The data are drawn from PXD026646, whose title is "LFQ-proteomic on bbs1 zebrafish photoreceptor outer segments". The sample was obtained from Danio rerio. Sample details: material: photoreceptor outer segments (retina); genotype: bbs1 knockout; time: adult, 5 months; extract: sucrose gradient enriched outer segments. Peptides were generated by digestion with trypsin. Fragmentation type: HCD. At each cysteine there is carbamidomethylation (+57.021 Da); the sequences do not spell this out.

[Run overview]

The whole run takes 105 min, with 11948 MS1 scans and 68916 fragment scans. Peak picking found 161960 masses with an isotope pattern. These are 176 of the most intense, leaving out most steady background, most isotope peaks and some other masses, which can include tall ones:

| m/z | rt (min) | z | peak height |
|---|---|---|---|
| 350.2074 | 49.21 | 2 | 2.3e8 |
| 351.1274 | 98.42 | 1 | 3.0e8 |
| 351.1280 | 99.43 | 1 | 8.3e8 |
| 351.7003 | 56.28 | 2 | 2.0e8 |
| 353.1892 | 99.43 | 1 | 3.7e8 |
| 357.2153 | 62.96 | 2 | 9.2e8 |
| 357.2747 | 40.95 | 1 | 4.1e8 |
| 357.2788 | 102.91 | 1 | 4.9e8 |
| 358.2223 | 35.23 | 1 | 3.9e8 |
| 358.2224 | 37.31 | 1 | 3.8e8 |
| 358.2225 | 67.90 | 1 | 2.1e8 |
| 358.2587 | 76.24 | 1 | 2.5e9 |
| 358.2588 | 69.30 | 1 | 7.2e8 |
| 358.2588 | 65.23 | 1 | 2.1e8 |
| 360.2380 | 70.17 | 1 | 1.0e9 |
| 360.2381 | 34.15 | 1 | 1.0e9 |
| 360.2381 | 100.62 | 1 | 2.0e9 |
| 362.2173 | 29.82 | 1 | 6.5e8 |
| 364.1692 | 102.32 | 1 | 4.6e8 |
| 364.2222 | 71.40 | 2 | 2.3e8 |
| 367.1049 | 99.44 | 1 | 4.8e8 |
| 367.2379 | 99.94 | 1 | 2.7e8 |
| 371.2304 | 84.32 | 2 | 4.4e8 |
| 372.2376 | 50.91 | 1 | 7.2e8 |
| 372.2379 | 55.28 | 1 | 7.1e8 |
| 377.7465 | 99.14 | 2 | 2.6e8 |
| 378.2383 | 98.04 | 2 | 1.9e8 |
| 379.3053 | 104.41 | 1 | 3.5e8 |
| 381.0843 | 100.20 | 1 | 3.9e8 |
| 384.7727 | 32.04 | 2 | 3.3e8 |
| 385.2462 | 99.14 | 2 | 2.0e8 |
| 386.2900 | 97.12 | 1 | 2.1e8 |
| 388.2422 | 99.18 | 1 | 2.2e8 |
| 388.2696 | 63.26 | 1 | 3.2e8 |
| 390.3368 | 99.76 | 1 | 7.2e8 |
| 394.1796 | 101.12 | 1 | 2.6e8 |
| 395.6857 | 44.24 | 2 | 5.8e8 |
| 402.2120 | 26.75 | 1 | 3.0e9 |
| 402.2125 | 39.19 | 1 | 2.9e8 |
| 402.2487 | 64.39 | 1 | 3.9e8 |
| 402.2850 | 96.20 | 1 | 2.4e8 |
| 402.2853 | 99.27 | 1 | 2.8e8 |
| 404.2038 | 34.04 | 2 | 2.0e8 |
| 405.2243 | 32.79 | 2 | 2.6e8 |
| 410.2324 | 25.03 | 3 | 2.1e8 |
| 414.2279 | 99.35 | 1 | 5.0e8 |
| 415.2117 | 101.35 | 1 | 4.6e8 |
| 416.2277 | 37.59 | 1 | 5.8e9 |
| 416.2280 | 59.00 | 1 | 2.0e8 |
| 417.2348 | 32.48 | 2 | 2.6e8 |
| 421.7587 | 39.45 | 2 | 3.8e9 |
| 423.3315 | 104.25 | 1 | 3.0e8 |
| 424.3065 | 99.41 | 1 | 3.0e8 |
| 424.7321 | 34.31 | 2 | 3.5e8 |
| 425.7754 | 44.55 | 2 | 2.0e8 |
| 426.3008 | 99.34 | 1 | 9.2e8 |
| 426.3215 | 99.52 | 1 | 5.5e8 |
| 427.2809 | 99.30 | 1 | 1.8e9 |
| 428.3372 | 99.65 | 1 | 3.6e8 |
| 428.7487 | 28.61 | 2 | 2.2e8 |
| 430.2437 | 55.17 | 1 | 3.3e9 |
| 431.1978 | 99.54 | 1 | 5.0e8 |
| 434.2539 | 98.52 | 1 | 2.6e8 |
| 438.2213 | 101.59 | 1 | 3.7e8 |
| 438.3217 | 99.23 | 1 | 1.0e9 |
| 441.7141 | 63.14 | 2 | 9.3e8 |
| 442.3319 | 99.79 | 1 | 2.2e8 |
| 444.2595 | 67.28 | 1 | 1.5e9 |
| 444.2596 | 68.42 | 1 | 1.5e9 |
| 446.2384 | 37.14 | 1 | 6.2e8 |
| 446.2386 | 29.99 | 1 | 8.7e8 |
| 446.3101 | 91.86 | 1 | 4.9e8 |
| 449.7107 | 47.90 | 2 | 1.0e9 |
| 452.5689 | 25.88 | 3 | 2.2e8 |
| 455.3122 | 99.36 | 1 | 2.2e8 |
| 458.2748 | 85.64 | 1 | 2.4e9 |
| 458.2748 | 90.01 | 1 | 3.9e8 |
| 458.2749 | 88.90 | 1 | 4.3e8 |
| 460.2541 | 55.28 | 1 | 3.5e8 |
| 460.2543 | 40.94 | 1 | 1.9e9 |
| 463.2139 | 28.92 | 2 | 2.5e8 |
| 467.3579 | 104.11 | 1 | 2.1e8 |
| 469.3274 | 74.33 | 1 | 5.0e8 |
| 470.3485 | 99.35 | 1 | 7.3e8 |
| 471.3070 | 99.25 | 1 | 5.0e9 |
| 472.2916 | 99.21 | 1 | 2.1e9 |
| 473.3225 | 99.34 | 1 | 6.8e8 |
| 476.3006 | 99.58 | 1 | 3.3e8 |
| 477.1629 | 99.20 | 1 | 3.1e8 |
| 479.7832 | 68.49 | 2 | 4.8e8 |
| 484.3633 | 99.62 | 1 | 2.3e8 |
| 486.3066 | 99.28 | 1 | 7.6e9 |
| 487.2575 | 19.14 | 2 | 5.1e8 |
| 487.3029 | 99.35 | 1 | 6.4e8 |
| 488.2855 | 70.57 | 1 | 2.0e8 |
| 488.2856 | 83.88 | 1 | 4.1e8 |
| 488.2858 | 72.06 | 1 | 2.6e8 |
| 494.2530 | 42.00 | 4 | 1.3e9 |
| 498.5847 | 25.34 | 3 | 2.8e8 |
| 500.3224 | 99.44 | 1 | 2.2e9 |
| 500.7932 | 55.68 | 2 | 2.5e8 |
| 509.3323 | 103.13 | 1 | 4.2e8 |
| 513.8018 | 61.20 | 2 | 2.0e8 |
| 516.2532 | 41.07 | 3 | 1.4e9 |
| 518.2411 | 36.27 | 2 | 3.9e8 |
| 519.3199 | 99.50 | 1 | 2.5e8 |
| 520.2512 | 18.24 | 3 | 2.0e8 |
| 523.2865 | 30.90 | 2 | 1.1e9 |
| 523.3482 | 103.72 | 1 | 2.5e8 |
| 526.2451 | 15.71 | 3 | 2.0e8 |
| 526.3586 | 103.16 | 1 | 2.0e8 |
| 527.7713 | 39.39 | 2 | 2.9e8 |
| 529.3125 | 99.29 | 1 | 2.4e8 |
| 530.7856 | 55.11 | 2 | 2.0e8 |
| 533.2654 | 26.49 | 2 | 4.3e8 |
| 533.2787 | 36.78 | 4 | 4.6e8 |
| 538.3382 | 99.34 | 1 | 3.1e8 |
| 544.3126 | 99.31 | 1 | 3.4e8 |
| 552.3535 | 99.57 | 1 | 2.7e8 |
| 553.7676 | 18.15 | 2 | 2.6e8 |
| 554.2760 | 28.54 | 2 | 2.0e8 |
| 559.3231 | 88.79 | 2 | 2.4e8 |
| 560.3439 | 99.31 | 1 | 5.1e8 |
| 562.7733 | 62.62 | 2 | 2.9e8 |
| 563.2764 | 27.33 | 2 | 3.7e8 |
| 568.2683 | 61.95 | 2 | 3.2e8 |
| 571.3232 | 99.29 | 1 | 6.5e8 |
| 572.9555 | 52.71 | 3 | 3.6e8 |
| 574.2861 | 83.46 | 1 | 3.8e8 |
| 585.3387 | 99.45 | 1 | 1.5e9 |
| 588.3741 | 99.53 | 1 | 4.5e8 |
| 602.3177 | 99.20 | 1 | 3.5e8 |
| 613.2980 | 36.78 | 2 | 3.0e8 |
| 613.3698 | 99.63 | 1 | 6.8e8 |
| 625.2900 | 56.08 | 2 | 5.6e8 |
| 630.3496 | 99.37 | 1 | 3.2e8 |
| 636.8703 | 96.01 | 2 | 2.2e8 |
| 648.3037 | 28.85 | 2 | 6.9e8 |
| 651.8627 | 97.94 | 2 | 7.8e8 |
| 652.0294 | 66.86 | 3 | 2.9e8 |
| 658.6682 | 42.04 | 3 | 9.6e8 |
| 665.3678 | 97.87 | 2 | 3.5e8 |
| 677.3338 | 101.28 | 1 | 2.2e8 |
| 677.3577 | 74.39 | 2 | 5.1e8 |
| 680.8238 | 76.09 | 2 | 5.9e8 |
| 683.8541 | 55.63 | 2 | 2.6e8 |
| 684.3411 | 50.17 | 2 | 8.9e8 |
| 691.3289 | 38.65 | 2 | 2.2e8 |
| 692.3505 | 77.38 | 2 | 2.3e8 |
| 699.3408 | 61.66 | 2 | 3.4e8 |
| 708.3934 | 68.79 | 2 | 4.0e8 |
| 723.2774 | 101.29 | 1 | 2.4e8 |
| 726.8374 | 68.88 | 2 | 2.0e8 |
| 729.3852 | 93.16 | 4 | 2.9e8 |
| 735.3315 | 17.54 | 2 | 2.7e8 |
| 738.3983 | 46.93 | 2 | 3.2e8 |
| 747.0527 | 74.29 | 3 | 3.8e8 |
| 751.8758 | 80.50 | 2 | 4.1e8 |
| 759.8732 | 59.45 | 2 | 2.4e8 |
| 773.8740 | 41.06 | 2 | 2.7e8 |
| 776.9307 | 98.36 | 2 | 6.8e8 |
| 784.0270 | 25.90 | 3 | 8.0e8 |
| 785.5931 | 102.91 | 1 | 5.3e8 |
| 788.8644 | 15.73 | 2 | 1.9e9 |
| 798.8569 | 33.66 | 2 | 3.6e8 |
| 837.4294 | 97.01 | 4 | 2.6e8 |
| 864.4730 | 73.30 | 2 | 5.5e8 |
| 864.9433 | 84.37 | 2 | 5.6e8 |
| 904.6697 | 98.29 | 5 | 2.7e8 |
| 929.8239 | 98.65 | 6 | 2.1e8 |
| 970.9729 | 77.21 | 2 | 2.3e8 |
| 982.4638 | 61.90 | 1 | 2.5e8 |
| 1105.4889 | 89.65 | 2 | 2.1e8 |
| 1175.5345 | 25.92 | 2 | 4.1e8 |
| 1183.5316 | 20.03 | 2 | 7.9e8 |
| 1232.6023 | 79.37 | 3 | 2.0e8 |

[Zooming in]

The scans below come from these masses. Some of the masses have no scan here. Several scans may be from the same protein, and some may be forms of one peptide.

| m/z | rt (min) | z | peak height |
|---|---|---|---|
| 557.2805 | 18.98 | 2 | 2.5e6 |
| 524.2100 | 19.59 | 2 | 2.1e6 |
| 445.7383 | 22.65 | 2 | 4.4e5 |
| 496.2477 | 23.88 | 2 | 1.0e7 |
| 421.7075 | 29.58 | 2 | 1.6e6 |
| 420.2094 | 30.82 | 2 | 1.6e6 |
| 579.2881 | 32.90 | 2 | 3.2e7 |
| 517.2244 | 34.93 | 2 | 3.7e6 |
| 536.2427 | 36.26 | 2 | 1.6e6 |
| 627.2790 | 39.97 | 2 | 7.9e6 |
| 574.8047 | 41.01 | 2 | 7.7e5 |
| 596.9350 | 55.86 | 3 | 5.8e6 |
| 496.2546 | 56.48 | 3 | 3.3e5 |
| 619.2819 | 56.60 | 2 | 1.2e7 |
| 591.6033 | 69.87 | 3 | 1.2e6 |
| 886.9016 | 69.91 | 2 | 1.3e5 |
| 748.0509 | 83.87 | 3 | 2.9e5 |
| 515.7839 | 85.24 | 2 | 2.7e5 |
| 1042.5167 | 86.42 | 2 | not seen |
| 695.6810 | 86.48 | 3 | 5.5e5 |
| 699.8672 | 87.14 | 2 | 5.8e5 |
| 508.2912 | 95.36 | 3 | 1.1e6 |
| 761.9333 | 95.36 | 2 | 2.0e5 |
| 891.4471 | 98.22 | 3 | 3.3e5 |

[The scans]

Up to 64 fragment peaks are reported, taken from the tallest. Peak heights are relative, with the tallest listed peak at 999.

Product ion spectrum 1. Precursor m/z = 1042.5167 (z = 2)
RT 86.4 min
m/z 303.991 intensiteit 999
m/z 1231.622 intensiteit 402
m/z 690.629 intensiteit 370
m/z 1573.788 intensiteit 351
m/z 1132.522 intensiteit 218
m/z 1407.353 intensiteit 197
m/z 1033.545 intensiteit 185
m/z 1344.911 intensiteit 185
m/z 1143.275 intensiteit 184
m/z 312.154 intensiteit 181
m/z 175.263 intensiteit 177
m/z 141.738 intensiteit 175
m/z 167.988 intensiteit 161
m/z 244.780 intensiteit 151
Marked peaks:
1231.622  y10+
1573.788  y14+
312.154  b3+ +DPV
Proposed sequence: DPVAQGDAVVQTLEQETQR
Confidence: 60%
Runners-up: anything else - 40%

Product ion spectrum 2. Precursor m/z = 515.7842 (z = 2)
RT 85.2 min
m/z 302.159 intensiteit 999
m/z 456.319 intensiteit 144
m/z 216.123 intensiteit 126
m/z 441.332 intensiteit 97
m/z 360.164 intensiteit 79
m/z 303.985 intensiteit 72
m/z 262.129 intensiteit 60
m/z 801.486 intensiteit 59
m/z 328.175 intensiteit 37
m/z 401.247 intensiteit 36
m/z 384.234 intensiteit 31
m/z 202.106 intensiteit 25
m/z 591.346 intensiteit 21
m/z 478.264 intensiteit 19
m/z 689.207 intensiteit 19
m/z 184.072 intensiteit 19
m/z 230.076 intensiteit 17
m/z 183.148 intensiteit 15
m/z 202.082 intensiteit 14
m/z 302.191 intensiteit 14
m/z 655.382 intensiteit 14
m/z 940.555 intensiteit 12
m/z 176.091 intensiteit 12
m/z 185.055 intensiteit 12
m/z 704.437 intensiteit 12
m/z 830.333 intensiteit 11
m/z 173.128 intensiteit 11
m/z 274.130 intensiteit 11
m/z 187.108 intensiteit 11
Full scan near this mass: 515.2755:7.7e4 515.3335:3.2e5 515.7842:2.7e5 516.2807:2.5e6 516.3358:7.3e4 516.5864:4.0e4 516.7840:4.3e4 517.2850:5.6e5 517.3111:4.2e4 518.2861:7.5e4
Marked peaks:
478.264  y4+
591.346  y5+ +L
704.437  y6+ +L
801.486  y7+ +P
401.247  y7++
230.076  b2+ +ND
202.082  a2+
Proposed sequence: NDPLLSMLK
Confidence: 90%

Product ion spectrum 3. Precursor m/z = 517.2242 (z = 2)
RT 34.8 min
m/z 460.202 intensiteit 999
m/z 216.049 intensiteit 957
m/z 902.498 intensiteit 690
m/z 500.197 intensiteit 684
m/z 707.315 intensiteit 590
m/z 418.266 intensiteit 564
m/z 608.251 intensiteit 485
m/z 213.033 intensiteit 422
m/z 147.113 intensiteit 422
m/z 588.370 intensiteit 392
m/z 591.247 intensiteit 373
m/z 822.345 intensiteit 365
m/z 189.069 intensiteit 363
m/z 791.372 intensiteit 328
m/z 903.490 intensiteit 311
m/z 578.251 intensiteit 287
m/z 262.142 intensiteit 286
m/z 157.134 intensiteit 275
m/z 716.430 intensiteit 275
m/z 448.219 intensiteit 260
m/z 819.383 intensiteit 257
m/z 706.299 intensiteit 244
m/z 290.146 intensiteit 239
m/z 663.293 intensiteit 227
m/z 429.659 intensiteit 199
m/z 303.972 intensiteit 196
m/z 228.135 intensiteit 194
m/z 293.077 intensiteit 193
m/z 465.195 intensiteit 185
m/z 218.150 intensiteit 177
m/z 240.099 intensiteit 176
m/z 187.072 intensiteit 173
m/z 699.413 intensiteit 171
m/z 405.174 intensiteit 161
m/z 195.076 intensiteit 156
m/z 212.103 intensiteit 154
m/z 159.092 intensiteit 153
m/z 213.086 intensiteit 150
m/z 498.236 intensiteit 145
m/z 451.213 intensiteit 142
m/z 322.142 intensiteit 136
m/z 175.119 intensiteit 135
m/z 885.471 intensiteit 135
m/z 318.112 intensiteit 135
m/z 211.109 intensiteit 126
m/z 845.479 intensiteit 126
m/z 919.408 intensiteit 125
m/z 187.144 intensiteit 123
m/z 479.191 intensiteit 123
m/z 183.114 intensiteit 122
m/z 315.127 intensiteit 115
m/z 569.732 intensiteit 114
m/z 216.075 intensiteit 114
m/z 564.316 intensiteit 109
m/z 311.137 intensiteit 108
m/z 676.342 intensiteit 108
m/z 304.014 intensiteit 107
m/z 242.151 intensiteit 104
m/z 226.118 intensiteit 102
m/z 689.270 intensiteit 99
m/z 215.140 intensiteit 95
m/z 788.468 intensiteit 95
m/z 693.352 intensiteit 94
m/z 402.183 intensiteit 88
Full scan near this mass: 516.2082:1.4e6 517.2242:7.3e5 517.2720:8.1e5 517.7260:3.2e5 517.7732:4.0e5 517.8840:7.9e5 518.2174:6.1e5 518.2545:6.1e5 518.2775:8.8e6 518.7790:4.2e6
Marked peaks:
147.113  y1+ +K
262.142  y2+ +D
448.219  y3+ +W
608.251  y4+ +C
707.315  y5+ +V
822.345  y6+ +D
460.202  y7++ +P
212.103  b2+ +NP
195.076  b2-NH3+
159.092  imm. W
Proposed sequence: NPDVCWDK
Confidence: 99%

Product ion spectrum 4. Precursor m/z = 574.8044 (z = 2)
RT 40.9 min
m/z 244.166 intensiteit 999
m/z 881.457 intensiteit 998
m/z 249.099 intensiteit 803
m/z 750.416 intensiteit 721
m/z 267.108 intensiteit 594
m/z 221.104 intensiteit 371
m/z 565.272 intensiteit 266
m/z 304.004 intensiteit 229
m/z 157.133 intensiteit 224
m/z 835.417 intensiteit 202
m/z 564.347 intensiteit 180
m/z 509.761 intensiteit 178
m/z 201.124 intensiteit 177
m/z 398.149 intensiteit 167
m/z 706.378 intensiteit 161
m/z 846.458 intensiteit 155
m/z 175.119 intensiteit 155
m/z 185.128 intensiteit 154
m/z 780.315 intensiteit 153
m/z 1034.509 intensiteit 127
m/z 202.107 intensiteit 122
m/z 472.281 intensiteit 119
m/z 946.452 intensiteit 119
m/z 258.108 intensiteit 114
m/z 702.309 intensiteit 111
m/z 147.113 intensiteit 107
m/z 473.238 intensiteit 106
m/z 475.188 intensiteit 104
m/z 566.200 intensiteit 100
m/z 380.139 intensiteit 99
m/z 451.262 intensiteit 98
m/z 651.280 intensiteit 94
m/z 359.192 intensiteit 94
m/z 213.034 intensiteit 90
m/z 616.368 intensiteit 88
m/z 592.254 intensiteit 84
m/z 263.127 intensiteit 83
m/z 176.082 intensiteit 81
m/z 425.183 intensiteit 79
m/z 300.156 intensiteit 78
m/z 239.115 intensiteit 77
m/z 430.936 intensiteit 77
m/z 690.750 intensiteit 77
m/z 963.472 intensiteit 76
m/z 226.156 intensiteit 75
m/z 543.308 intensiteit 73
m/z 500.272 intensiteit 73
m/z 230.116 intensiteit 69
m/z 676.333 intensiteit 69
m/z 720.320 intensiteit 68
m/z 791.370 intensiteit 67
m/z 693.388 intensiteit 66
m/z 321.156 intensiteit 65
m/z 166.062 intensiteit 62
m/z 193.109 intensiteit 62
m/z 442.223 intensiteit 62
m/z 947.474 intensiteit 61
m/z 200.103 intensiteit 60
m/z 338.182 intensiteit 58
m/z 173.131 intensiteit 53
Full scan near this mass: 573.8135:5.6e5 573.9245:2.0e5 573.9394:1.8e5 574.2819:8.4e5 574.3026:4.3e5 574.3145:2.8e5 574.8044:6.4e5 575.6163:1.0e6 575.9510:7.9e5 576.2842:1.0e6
Marked peaks:
147.113  y1+ +K
244.166  y2+ +P
359.192  y3+ +D
472.281  y4+ +L
543.308  y5+ +A
706.378  y6+ +Y
835.417  y7+ +E
963.472  y8+ +Q
1034.509  y9+ +A
185.128  b2+ +LA
442.223  b4+ +QE
676.333  b6+ +YA
226.156  y2-H2O+
946.452  y8-NH3+
473.238  y8-H2O++
157.133  a2+
300.156  internal ALD
Proposed sequence: LAQEYALDPK at M+1
Confidence: 99%

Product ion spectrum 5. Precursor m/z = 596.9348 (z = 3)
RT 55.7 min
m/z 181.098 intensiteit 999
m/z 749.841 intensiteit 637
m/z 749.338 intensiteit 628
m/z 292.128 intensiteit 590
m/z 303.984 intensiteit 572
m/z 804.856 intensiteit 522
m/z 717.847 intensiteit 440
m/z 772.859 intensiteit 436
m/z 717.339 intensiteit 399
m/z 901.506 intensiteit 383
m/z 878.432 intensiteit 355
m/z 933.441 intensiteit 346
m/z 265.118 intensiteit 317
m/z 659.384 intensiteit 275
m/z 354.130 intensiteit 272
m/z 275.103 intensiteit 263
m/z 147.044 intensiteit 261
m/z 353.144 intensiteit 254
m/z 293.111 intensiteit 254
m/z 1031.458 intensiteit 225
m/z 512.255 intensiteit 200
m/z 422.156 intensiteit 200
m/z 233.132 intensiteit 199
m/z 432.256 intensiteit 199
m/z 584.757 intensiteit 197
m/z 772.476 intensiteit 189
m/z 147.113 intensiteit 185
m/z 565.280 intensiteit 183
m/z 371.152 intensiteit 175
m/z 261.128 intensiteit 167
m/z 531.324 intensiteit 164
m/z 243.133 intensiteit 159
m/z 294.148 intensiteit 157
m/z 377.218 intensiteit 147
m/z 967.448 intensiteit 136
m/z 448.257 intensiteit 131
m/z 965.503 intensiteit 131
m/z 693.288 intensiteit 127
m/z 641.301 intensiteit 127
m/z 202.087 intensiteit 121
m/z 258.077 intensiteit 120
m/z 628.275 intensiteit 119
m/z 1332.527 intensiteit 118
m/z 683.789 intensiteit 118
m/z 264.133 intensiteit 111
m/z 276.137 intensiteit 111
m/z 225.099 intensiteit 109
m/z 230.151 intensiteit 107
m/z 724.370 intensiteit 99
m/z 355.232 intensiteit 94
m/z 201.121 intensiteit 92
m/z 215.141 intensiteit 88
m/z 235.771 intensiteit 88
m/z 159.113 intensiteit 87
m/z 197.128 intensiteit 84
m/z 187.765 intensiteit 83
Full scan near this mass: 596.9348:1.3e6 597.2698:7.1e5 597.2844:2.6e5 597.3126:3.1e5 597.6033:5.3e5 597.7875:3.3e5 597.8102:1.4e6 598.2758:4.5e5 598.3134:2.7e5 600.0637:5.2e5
Marked peaks:
147.113  y1+ +K
294.148  y2+ +M[Oxidation]
512.255  y4+ +AF
641.301  y5+ +E
1031.458  y8+ +ENF
584.757  y9++ +H
628.275  y10++ +S
749.338  y12++ +LE
292.128  b2+ +YQ
230.151  y2-CH4SO+
276.137  y2-H2O+
448.257  y4-CH4SO+
724.370  y6-CH4SO+
967.448  y8-CH4SO+
683.789  y11-H2O++
717.339  y12-CH4SO++
804.856  y13-NH3++
275.103  b2-NH3+
264.133  a2+
377.218  a3+
717.847  y12-CH4SO++ M+1
749.841  y12++ M+1
Proposed sequence: YQLESHENFEAFM[Oxidation]K
Confidence: 99%
Probable second peptide in the scan: YEELQVTVGR (2+, m/z 597.31): b2+ 293.111, b3+ 422.156, y4+ 432.256, y5+ 531.324, y6+ 659.384, y8+ 901.506

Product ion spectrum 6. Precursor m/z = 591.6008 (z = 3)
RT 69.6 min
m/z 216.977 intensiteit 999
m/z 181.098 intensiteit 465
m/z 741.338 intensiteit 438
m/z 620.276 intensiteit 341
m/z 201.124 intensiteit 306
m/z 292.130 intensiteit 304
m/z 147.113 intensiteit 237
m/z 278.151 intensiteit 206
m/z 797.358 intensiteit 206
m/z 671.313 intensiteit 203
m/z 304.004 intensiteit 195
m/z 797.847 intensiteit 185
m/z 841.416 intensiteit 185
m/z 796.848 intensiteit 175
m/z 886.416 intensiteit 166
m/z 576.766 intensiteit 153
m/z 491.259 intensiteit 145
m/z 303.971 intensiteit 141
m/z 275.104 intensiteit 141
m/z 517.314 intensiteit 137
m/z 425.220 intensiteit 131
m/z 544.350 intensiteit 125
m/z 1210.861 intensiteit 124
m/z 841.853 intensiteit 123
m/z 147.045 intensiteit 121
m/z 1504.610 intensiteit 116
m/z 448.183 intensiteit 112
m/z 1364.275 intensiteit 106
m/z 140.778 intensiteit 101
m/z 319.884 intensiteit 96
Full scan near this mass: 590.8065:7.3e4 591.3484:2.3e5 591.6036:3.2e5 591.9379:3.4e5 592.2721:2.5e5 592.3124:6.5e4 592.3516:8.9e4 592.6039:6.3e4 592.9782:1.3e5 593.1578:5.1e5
Compared with scan 5, this peptide measures about 16.00 Da lighter. Recurring here: that scan's b2+ and y1+. Shifted by that mass, divided by the ion's charge: scan 5's y2+ to 278.151, y9++ to 576.766, y10++ to 620.276, y12++ to 741.338.
Marked peaks:
147.113  y1+ +K
278.151  y2+ +M
425.220  y3+ +F
886.416  y7+
576.766  y9++ +HE
620.276  y10++ +S
741.338  y12++ +LE
292.130  b2+ +YQ
796.848  y13-NH3++
275.104  b2-NH3+
Proposed sequence: YQLESHENFEAFMK
Confidence: 99%

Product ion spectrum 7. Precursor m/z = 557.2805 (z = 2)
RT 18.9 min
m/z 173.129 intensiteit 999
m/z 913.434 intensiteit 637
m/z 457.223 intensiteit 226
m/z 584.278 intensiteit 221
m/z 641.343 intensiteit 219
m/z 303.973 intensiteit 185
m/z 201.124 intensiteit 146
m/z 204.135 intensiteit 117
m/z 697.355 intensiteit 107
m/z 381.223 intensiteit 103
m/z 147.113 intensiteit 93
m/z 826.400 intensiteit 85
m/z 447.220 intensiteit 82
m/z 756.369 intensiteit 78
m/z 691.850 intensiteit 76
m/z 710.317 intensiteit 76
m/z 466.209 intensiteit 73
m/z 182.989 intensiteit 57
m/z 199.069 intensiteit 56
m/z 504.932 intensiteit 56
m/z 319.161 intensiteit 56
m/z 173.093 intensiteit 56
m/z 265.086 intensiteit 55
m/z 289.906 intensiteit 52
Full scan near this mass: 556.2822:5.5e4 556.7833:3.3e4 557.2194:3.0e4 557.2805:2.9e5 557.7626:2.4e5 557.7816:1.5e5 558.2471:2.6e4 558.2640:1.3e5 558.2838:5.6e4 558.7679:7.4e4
Marked peaks:
147.113  y1+ +K
204.135  y2+ +G
319.161  y3+ +D
447.220  y4+ +Q
584.278  y5+ +H
697.355  y6+ +I
826.400  y7+ +E
913.434  y8+ +S
457.223  y8++
201.124  b2+ +SI
173.129  a2+
Proposed sequence: SISEIHQDGK
Confidence: 99%

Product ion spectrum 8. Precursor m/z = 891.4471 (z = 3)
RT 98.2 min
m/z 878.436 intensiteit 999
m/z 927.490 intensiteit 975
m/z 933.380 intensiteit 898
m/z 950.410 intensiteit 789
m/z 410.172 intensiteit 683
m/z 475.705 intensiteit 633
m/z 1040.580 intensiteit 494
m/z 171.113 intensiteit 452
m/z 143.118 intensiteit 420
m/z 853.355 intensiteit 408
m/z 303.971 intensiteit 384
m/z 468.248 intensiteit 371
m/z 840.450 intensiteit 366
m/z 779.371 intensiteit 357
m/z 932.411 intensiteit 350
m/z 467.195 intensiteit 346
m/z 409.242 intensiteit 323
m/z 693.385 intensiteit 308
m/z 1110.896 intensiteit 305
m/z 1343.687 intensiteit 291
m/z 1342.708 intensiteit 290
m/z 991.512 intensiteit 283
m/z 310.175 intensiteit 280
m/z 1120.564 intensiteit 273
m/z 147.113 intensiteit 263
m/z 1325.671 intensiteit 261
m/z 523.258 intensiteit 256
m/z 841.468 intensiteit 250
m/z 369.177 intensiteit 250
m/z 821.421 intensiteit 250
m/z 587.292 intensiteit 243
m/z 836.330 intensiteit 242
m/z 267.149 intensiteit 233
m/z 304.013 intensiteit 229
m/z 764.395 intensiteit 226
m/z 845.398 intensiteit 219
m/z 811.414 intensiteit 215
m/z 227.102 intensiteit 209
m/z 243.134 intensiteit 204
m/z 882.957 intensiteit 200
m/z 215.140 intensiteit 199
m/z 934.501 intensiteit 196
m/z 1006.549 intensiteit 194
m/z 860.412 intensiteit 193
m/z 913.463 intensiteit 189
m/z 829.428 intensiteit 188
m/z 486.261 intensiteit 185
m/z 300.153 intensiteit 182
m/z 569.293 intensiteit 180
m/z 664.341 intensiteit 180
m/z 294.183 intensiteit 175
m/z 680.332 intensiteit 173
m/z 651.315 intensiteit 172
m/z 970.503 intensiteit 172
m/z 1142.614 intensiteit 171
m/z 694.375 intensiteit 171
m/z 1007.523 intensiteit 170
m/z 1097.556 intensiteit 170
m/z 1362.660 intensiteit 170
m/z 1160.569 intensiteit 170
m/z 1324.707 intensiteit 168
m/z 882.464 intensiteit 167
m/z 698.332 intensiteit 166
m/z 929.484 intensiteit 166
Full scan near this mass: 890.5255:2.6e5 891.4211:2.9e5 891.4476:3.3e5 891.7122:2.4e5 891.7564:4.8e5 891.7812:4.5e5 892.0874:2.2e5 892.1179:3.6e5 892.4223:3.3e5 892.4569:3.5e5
Marked peaks:
147.113  y1+ +K
310.175  y2+ +Y
409.242  y3+ +V
693.385  y6+ +NGI
840.450  y7+ +F
927.490  y8+ +S
1040.580  y9+ +L
1342.708  y12+ +SNT
171.113  b2+ +GI
300.153  b3+ +E
486.261  b5+ +SV
587.292  b6+ +T
829.428  b8+ +EL
1324.707  y12-H2O+
1325.671  y12-NH3+
913.463  y17-H2O++
970.503  y18-NH3++
369.177  b4-H2O+
468.248  b5-H2O+
569.293  b6-H2O+
698.332  b7-H2O+
811.414  b8-H2O+
143.118  a2+
Proposed sequence: GIESVTELDGDTISNTLSFNGIVYK
Confidence: 99%

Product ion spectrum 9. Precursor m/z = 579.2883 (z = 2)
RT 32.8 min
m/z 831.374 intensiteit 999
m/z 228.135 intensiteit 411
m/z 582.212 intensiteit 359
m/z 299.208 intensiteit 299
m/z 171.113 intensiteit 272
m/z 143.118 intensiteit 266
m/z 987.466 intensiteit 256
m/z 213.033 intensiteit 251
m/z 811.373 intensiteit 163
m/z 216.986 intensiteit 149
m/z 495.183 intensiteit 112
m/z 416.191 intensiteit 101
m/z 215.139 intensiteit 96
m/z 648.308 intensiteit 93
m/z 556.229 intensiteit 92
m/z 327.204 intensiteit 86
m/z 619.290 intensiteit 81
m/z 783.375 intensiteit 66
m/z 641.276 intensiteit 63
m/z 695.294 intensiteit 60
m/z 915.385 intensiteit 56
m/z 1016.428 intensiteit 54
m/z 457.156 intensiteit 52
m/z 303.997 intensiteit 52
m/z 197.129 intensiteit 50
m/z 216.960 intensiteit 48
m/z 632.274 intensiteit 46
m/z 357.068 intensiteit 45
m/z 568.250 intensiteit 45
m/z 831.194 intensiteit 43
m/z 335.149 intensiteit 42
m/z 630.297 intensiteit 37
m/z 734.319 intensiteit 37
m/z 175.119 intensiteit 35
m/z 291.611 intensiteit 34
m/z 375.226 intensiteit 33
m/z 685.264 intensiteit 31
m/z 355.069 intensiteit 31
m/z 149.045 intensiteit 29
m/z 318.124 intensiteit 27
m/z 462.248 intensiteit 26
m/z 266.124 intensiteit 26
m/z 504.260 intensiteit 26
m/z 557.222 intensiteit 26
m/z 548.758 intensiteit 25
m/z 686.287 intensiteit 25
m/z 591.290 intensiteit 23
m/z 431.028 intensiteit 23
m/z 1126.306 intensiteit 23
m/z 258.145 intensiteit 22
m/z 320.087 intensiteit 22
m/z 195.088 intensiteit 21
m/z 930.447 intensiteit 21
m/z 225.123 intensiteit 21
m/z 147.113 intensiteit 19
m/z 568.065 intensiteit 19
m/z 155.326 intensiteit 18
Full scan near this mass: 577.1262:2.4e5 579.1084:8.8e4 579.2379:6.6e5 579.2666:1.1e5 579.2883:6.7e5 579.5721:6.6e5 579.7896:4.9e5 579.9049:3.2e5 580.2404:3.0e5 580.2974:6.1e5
Marked peaks:
147.113  y1+ +K
375.226  y3+ +VE
504.260  y4+ +E
619.290  y5+ +D
734.319  y6+ +D
831.374  y7+ +P
416.191  y7++
930.447  y8+ +V
987.466  y9+ +G
171.113  b2+ +AV
228.135  b3+ +G
327.204  b4+ +V
258.145  y2-H2O+
143.118  a2+
299.208  a4+
197.129  internal VP
457.156  internal PDDE
556.229  internal PDDEV
685.264  internal PDDEVE
Proposed sequence: AVGVPDDEVEK
Confidence: 99%

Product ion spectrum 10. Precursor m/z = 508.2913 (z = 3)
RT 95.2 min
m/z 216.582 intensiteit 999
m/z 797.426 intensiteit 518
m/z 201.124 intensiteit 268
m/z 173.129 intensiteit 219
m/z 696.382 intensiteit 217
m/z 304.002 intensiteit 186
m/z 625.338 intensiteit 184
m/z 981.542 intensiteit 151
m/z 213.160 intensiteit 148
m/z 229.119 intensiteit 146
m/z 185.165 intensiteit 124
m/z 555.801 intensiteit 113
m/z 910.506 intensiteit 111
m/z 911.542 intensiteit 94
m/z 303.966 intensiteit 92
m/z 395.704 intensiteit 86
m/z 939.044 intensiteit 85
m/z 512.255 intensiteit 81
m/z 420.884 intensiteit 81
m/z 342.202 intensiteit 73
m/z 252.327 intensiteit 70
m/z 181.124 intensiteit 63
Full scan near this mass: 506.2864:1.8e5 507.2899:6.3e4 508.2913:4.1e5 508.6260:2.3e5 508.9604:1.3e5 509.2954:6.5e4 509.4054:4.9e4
Marked peaks:
512.255  y4+
625.338  y5+ +L
696.382  y6+ +A
797.426  y7+ +T
910.506  y8+ +I
981.542  y9+ +A
555.801  y10++ +E
201.124  b2+ +LS
173.129  a2+
185.165  internal LV-CO
213.160  internal LV
229.119  internal VE
342.202  internal LVE
Proposed sequence: LSLVEAITALNNHK
Confidence: 99%

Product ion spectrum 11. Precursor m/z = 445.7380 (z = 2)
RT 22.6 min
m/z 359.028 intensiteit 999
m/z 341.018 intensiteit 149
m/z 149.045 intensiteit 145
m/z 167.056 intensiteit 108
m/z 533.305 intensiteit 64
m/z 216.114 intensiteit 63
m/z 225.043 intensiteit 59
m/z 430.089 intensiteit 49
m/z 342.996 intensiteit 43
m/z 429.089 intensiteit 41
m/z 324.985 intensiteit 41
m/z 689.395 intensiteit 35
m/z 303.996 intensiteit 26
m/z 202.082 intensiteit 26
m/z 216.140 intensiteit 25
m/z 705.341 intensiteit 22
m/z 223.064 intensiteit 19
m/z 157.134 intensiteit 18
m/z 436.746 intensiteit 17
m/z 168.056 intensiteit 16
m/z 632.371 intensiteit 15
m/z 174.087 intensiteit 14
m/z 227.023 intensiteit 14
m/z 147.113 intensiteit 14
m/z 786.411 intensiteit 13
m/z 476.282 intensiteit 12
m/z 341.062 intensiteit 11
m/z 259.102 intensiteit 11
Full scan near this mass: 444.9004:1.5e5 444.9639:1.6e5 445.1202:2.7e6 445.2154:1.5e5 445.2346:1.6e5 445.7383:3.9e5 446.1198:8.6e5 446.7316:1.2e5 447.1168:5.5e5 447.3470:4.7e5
Marked peaks:
476.282  y4+
533.305  y5+ +G
632.371  y6+ +V
689.395  y7+ +G
202.082  b2+ +NS
259.102  b3+ +G
174.087  a2+
Proposed sequence: NSGVGTLSR
Confidence: 90%

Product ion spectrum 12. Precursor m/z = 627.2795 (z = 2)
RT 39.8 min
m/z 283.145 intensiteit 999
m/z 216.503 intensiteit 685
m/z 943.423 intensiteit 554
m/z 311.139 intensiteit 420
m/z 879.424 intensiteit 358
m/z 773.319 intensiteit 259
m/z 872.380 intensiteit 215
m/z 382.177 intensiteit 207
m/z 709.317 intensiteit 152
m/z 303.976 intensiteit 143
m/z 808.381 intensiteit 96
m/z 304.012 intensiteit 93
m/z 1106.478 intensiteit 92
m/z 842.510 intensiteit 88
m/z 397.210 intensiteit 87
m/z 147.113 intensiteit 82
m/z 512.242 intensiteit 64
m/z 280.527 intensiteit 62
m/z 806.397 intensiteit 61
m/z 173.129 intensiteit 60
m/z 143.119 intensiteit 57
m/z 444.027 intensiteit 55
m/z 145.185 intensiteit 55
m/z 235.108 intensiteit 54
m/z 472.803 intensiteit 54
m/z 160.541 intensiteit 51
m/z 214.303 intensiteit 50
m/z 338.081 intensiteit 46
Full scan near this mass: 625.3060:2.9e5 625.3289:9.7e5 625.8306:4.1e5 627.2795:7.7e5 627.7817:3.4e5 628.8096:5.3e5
Marked peaks:
147.113  y1+ +K
397.210  y3+ +YS
512.242  y4+ +D
773.319  y6+ +NM[Oxidation]
872.380  y7+ +V
943.423  y8+ +A
1106.478  y9+ +Y
311.139  b2+ +FY
382.177  b3+ +A
709.317  y6-CH4SO+
808.381  y7-CH4SO+
879.424  y8-CH4SO+
283.145  a2+
235.108  internal YA
Proposed sequence: FYAVNM[Oxidation]DYSK
Confidence: 99%

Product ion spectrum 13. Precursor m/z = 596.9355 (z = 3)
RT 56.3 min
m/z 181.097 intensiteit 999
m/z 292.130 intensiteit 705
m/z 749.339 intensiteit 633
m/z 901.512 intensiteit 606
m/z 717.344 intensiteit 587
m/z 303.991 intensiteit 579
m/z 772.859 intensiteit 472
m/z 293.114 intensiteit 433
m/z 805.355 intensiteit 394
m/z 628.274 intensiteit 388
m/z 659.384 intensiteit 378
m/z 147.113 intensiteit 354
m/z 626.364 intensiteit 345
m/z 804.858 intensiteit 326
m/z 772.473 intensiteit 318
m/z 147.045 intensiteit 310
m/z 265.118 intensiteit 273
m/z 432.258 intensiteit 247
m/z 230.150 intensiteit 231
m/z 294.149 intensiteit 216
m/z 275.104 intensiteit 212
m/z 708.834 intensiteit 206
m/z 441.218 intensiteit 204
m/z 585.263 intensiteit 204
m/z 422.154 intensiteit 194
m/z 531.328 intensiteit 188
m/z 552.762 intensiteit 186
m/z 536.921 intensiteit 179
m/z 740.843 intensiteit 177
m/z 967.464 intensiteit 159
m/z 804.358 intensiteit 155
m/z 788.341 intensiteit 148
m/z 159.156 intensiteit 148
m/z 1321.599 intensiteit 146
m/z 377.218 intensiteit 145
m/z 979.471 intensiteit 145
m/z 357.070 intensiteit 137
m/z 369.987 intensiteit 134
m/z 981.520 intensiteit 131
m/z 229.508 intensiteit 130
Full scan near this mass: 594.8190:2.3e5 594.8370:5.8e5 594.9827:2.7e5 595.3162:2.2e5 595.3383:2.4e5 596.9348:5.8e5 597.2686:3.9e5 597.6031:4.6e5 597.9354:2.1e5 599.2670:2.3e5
Same precursor as scan 5. Recurring here: that scan's b2+, y1+, y2+, y10++ and y12++.
Marked peaks:
147.113  y1+ +K
294.149  y2+ +M[Oxidation]
441.218  y3+ +F
628.274  y10++
749.339  y12++ +LE
292.130  b2+ +YQ
230.150  y2-CH4SO+
717.344  y12-CH4SO++
804.358  y13-H2O++
804.858  y13-NH3++
275.104  b2-NH3+
377.218  a3+
805.355  y13-NH3++ M+1
Proposed sequence: YQLESHENFEAFM[Oxidation]K
Confidence: 90%
Probable second peptide in the scan: YEELQVTVGR (2+, m/z 597.31): b2+ 293.114, b3+ 422.154, y4+ 432.258, y5+ 531.328, y6+ 659.384, y7+ 772.473, y8+ 901.512

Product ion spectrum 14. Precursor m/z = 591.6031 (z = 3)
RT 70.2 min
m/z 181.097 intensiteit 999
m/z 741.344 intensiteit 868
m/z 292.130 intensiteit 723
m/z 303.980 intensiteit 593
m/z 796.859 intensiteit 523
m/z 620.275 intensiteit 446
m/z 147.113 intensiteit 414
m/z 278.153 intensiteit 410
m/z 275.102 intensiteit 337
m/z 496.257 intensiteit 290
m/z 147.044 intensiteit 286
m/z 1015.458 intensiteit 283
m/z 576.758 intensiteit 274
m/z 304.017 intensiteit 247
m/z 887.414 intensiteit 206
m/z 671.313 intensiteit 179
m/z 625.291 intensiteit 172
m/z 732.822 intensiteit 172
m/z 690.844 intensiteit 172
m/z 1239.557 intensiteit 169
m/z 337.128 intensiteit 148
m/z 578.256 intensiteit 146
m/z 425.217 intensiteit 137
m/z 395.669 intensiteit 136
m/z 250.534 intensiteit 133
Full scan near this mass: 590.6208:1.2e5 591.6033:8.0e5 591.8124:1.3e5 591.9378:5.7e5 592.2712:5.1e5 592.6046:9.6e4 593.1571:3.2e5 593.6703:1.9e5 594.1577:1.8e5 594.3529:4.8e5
Same precursor as scan 6. Shared peaks include that scan's b2+, y1+, y2+, y3+, y9++, y10++ and y12++.
Marked peaks:
147.113  y1+ +K
278.153  y2+ +M
425.217  y3+ +F
496.257  y4+ +A
625.291  y5+ +E
1015.458  y8+ +ENF
576.758  y9++ +H
1239.557  y10+ +S
620.275  y10++
741.344  y12++ +LE
292.130  b2+ +YQ
732.822  y12-NH3++
796.859  y13-NH3++
275.102  b2-NH3+
Proposed sequence: YQLESHENFEAFMK
Confidence: 99%

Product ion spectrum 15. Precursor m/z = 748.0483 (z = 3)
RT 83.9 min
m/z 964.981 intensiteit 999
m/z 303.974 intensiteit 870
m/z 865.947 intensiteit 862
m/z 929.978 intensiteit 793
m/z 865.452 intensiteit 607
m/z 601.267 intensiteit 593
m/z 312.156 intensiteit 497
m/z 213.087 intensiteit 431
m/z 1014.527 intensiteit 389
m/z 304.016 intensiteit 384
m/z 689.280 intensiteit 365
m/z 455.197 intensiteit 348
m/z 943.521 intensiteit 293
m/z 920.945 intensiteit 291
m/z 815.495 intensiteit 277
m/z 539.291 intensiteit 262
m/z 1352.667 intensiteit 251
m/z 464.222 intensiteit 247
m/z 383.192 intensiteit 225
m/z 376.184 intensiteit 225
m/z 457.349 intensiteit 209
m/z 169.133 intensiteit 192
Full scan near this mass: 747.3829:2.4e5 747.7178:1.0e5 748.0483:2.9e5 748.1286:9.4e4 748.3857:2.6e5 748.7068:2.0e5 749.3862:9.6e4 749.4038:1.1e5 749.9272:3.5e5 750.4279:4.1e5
Marked peaks:
865.452  y15++
1014.527  y18++ +VAQ
213.087  b2+ +DP
312.156  b3+ +V
383.192  b4+ +A
865.947  y15++ M+1
Proposed sequence: DPVAQGDAVVQTLEQETQRR at M+2
Confidence: 60%
Runners-up: anything else - 40%

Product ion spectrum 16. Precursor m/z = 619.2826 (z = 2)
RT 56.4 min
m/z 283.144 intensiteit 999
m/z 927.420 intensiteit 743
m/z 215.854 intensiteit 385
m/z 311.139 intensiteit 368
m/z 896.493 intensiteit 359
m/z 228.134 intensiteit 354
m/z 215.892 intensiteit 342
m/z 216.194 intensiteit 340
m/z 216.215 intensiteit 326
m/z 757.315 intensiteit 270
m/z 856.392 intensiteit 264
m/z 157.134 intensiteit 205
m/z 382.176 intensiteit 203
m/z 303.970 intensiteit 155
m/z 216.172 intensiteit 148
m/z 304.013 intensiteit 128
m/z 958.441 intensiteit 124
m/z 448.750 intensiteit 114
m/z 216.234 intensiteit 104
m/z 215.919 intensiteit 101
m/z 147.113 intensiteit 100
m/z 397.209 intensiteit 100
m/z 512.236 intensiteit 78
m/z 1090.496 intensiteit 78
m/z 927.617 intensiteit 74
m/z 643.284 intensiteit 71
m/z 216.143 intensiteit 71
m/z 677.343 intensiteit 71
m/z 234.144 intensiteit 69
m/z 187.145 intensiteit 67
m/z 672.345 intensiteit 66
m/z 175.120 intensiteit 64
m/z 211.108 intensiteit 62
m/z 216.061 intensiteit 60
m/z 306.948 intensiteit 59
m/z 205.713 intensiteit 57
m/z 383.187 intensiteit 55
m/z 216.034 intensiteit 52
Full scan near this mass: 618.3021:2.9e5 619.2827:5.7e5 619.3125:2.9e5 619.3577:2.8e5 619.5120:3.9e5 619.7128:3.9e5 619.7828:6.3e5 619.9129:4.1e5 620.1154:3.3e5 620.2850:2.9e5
Relative to scan 12, this peptide measures about 15.99 Da lighter. Shared peaks include scan 12's b2+, b3+, y1+, y3+ and y4+. Shifted by that mass: scan 12's y6+ to 757.315, y7+ to 856.392, y8+ to 927.420, y9+ to 1090.496.
Marked peaks:
147.113  y1+ +K
234.144  y2+ +S
397.209  y3+ +Y
512.236  y4+ +D
643.284  y5+ +M
757.315  y6+ +N
856.392  y7+ +V
927.420  y8+ +A
1090.496  y9+ +Y
311.139  b2+ +FY
382.176  b3+ +A
283.144  a2+
Proposed sequence: FYAVNMDYSK
Confidence: 99%

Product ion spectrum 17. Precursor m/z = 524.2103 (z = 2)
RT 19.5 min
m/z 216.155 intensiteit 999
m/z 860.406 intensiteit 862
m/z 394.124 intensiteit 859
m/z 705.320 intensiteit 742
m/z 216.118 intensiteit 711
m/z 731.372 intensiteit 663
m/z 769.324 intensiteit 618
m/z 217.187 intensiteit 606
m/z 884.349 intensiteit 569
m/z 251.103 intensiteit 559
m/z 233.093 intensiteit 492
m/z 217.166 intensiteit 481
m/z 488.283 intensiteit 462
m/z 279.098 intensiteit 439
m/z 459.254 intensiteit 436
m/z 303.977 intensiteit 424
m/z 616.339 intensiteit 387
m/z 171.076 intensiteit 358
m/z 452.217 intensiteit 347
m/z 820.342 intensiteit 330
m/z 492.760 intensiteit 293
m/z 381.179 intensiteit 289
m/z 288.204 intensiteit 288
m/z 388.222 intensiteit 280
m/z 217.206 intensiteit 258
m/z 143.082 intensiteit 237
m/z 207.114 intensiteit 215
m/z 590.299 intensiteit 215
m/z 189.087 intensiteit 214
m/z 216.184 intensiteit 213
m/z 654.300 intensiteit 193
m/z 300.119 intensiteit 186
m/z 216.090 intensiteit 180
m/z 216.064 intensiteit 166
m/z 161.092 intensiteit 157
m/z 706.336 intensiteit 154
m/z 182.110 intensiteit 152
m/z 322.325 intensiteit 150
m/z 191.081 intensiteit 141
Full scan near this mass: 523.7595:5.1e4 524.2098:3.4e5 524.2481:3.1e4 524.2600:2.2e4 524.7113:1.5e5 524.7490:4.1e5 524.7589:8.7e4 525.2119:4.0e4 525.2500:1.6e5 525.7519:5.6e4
Marked peaks:
381.179  y3+ +SM[Oxidation]K
452.217  y4+ +A
654.300  y6+ +MA
769.324  y7+ +D
884.349  y8+ +D
279.098  b2+ +YD
394.124  b3+ +D
388.222  y4-CH4SO+
459.254  y5-CH4SO+
590.299  y6-CH4SO+
705.320  y7-CH4SO+
251.103  a2+
Proposed sequence: YDDMAASM[Oxidation]K
Confidence: 90%
Runners-up: YDDMASAM[Oxidation]K - 5%
The evidence is split between these peptides.

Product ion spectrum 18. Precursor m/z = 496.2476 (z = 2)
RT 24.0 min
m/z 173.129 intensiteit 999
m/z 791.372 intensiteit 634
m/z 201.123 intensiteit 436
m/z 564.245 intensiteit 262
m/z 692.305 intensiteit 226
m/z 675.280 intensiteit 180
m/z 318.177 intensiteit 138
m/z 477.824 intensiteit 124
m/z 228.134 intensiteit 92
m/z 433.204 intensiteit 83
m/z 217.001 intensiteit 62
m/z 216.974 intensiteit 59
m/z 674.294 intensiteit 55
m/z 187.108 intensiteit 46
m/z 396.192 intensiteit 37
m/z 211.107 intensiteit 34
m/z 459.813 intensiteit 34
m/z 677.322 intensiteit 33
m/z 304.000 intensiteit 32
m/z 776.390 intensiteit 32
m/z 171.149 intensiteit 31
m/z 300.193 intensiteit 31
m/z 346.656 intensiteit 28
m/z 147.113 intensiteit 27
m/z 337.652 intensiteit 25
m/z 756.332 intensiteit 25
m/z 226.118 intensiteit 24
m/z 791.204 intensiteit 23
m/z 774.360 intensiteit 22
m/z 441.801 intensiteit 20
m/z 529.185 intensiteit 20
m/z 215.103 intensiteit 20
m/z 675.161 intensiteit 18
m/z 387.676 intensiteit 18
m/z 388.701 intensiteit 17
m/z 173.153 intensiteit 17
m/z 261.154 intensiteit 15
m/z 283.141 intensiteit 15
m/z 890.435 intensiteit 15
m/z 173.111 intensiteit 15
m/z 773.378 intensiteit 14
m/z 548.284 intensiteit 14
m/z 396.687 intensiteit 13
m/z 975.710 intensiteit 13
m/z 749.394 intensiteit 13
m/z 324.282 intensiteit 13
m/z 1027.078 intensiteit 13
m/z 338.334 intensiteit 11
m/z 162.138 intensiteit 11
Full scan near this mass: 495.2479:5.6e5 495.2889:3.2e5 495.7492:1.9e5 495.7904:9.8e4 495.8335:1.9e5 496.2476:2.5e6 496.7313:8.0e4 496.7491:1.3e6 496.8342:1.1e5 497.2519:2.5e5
Marked peaks:
147.113  y1+ +K
261.154  y2+ +N
318.177  y3+ +G
433.204  y4+ +D
564.245  y5+ +M
692.305  y6+ +Q
346.656  y6++
791.372  y7+ +V
396.192  y7++
890.435  y8+ +V
201.123  b2+ +TV
300.193  b3+ +V
674.294  y6-H2O+
675.280  y6-NH3+
337.652  y6-H2O++
387.676  y7-NH3++
173.129  a2+
228.134  internal VQ
Proposed sequence: TVVQMDGNK
Confidence: 99%

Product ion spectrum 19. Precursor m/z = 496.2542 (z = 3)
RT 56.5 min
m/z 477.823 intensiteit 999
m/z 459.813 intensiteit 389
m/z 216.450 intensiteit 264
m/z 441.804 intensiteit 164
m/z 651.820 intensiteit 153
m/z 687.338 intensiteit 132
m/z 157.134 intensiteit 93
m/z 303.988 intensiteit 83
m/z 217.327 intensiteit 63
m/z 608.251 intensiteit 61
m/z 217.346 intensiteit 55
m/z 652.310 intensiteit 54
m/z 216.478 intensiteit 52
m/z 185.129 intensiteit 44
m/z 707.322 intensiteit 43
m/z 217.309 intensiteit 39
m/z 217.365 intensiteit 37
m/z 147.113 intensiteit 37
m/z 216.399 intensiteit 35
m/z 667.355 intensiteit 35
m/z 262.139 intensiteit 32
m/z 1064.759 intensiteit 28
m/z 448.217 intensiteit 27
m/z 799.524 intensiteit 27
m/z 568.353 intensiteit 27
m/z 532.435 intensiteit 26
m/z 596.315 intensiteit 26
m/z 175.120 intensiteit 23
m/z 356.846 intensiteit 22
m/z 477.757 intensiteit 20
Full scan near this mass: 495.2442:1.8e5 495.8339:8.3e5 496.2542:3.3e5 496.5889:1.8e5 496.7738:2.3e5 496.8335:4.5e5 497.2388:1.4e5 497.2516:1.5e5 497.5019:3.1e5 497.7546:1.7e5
Relative to scan 3, the neutral mass is about 453.31 Da heavier. The peaks in common include scan 3's y1+, y2+, y3+, y4+ and y5+.
Marked peaks:
147.113  y1+ +K
262.139  y2+ +D
448.217  y3+ +W
608.251  y4+ +C
707.322  y5+ +V
651.820  y10++
687.338  y11++ +A
185.129  b2+ +LA
568.353  b5+ +LRN
157.134  a2+
Proposed sequence: LALRNPDVCWDK
Confidence: 99%

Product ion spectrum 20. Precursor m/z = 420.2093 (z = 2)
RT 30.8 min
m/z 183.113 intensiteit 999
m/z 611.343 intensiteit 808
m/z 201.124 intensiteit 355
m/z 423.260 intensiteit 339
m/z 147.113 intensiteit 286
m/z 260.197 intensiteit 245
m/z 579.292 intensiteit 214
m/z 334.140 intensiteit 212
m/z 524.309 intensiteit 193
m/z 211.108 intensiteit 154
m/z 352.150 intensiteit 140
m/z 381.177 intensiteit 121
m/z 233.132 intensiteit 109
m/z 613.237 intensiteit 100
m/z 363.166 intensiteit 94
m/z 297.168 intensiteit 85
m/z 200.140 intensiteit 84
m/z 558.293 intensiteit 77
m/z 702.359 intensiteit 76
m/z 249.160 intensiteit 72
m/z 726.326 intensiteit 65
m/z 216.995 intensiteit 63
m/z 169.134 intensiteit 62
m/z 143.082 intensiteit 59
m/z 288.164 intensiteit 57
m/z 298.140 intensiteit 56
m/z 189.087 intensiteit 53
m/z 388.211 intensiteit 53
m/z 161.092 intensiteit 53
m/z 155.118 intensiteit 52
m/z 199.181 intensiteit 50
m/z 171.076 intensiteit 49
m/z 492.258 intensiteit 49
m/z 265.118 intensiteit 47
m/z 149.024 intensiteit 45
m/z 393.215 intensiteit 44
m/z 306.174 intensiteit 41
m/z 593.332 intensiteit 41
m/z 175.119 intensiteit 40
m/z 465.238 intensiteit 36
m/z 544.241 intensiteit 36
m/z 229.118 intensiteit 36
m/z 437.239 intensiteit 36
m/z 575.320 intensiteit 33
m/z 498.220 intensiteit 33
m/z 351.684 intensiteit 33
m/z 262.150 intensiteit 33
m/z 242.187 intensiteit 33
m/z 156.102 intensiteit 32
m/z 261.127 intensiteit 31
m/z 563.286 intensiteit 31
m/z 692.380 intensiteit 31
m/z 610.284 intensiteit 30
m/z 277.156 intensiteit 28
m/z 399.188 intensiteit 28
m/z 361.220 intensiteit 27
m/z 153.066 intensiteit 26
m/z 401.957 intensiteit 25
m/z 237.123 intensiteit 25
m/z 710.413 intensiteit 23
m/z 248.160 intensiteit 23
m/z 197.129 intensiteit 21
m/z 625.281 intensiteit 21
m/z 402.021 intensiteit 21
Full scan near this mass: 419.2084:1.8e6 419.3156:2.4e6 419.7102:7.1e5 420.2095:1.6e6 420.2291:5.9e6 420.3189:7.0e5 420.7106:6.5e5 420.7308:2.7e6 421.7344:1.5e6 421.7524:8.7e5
Marked peaks:
175.119  y1+ +R
262.150  y2+ +S
361.220  y3+ +V
492.258  y4+ +M
579.292  y5+ +S
692.380  y6+ +L
261.127  b2+ +M[Oxidation]L
197.129  b2-CH4SO+
233.132  a2+
388.211  precursor-CH4SO++
Proposed sequence: M[Oxidation]LSMVSR
Confidence: 90%

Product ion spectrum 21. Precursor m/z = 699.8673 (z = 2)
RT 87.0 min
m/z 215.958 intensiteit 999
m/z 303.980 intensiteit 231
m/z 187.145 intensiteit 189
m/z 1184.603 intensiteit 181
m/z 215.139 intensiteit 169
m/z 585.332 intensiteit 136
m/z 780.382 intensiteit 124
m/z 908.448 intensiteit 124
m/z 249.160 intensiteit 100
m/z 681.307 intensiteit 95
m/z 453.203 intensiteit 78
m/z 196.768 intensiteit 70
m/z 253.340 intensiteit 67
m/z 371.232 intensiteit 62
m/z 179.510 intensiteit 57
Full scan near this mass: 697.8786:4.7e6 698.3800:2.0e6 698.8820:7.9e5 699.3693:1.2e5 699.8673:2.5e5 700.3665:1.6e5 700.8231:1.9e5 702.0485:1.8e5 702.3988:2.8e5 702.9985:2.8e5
Marked peaks:
453.203  y3+ +YDR
681.307  y5+ +LD
780.382  y6+ +V
908.448  y7+ +Q
1184.603  y9+ +YL
215.139  b2+ +TL
187.145  a2+
Proposed sequence: TLYLQVLDYDR
Confidence: 99%

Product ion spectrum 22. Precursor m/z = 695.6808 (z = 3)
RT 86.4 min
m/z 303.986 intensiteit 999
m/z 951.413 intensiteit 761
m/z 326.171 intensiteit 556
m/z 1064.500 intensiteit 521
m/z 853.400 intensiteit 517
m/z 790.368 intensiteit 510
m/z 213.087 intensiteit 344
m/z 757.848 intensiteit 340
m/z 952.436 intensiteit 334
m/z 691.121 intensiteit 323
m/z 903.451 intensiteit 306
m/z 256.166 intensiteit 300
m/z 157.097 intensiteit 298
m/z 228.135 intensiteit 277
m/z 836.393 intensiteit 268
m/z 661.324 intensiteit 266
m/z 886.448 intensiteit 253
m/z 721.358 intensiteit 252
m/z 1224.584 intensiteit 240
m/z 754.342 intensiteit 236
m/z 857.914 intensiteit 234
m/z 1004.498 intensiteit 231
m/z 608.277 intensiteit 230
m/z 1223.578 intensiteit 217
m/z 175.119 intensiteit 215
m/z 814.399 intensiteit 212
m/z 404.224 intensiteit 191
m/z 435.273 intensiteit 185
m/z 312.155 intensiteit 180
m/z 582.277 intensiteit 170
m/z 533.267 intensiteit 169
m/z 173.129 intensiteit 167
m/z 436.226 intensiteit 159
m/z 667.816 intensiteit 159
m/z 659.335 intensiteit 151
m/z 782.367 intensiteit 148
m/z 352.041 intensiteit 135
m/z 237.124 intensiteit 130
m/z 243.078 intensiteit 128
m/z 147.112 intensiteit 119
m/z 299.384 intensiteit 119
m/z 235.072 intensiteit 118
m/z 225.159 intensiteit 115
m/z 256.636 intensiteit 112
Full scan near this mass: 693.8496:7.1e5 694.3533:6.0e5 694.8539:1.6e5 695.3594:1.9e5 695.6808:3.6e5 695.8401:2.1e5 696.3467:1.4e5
Marked peaks:
175.119  y1+ +R
404.224  y3+ +TQ
533.267  y4+ +E
661.324  y5+ +Q
790.368  y6+ +E
903.451  y7+ +L
1004.498  y8+ +T
213.087  b2+ +DP
312.155  b3+ +V
754.342  b8+
853.400  b9+ +V
Proposed sequence: DPVAQGDAVVQTLEQETQR at M+1
Confidence: 99%

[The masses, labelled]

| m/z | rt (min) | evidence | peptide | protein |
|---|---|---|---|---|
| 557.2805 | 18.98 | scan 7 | SISEIHQDGK | fabp1a |
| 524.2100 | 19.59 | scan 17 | YDDMAASM[Oxidation]K | ywhaba |
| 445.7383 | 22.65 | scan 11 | NSGVGTLSR | mlc1 |
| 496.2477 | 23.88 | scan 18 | TVVQMDGNK | fabp1a |
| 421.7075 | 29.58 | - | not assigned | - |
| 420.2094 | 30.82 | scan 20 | M[Oxidation]LSMVSR | ndufa4a |
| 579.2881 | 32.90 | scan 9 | AVGVPDDEVEK | fabp1a |
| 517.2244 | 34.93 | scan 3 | NPDVCWDK | ndufa4a |
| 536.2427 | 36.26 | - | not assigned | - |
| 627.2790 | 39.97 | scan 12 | FYAVNM[Oxidation]DYSK | ndufa4a |
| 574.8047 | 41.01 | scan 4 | LAQEYALDPK at M+1 | ndufaf4 |
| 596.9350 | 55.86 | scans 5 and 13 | YQLESHENFEAFM[Oxidation]K | fabp1a |
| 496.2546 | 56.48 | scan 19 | LALRNPDVCWDK | ndufa4a |
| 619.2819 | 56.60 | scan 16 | FYAVNMDYSK | ndufa4a |
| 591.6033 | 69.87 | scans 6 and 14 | YQLESHENFEAFMK | fabp1a |
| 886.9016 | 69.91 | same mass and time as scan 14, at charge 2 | YQLESHENFEAFMK | fabp1a |
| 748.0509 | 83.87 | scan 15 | DPVAQGDAVVQTLEQETQRR at M+2 (uncertain) | ndufaf4, if the peptide is right |
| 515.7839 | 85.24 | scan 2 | NDPLLSMLK | ndufaf4 |
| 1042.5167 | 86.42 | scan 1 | DPVAQGDAVVQTLEQETQR (uncertain) | ndufaf4, if the peptide is right |
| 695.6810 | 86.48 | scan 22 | DPVAQGDAVVQTLEQETQR at M+1 | ndufaf4 |
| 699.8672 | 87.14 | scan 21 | TLYLQVLDYDR | syt7b |
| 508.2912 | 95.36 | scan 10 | LSLVEAITALNNHK | ndufaf4 |
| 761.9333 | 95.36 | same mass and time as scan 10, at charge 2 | LSLVEAITALNNHK | ndufaf4 |
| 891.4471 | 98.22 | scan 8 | GIESVTELDGDTISNTLSFNGIVYK | fabp1a |

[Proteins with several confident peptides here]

- Scans 2, 4, 10 and 22: 4 peptides of NADH dehydrogenase [ubiquinone] 1 alpha subcomplex assembly factor 4 (ndufaf4, E7FDX3). These scans cover residues 57-65, 73-91, 116-129 and 140-149 of its 179 residues. Scans 1 and 15 may belong here too.
- Scans 3, 12, 16, 19 and 20: 4 peptides of Cytochrome c oxidase subunit NDUFA4 (ndufa4a, Q7ZTT8). These scans cover residues 1-7, 36-47 and 65-74 of its 82 residues.
- Scans 5, 6, 7, 8, 9, 13, 14 and 18: 5 peptides of Fatty acid binding protein 1-A, liver (fabp1a, Q1AMT3). These scans cover residues 7-31, 37-46, 81-89 and 96-120 of its 127 residues.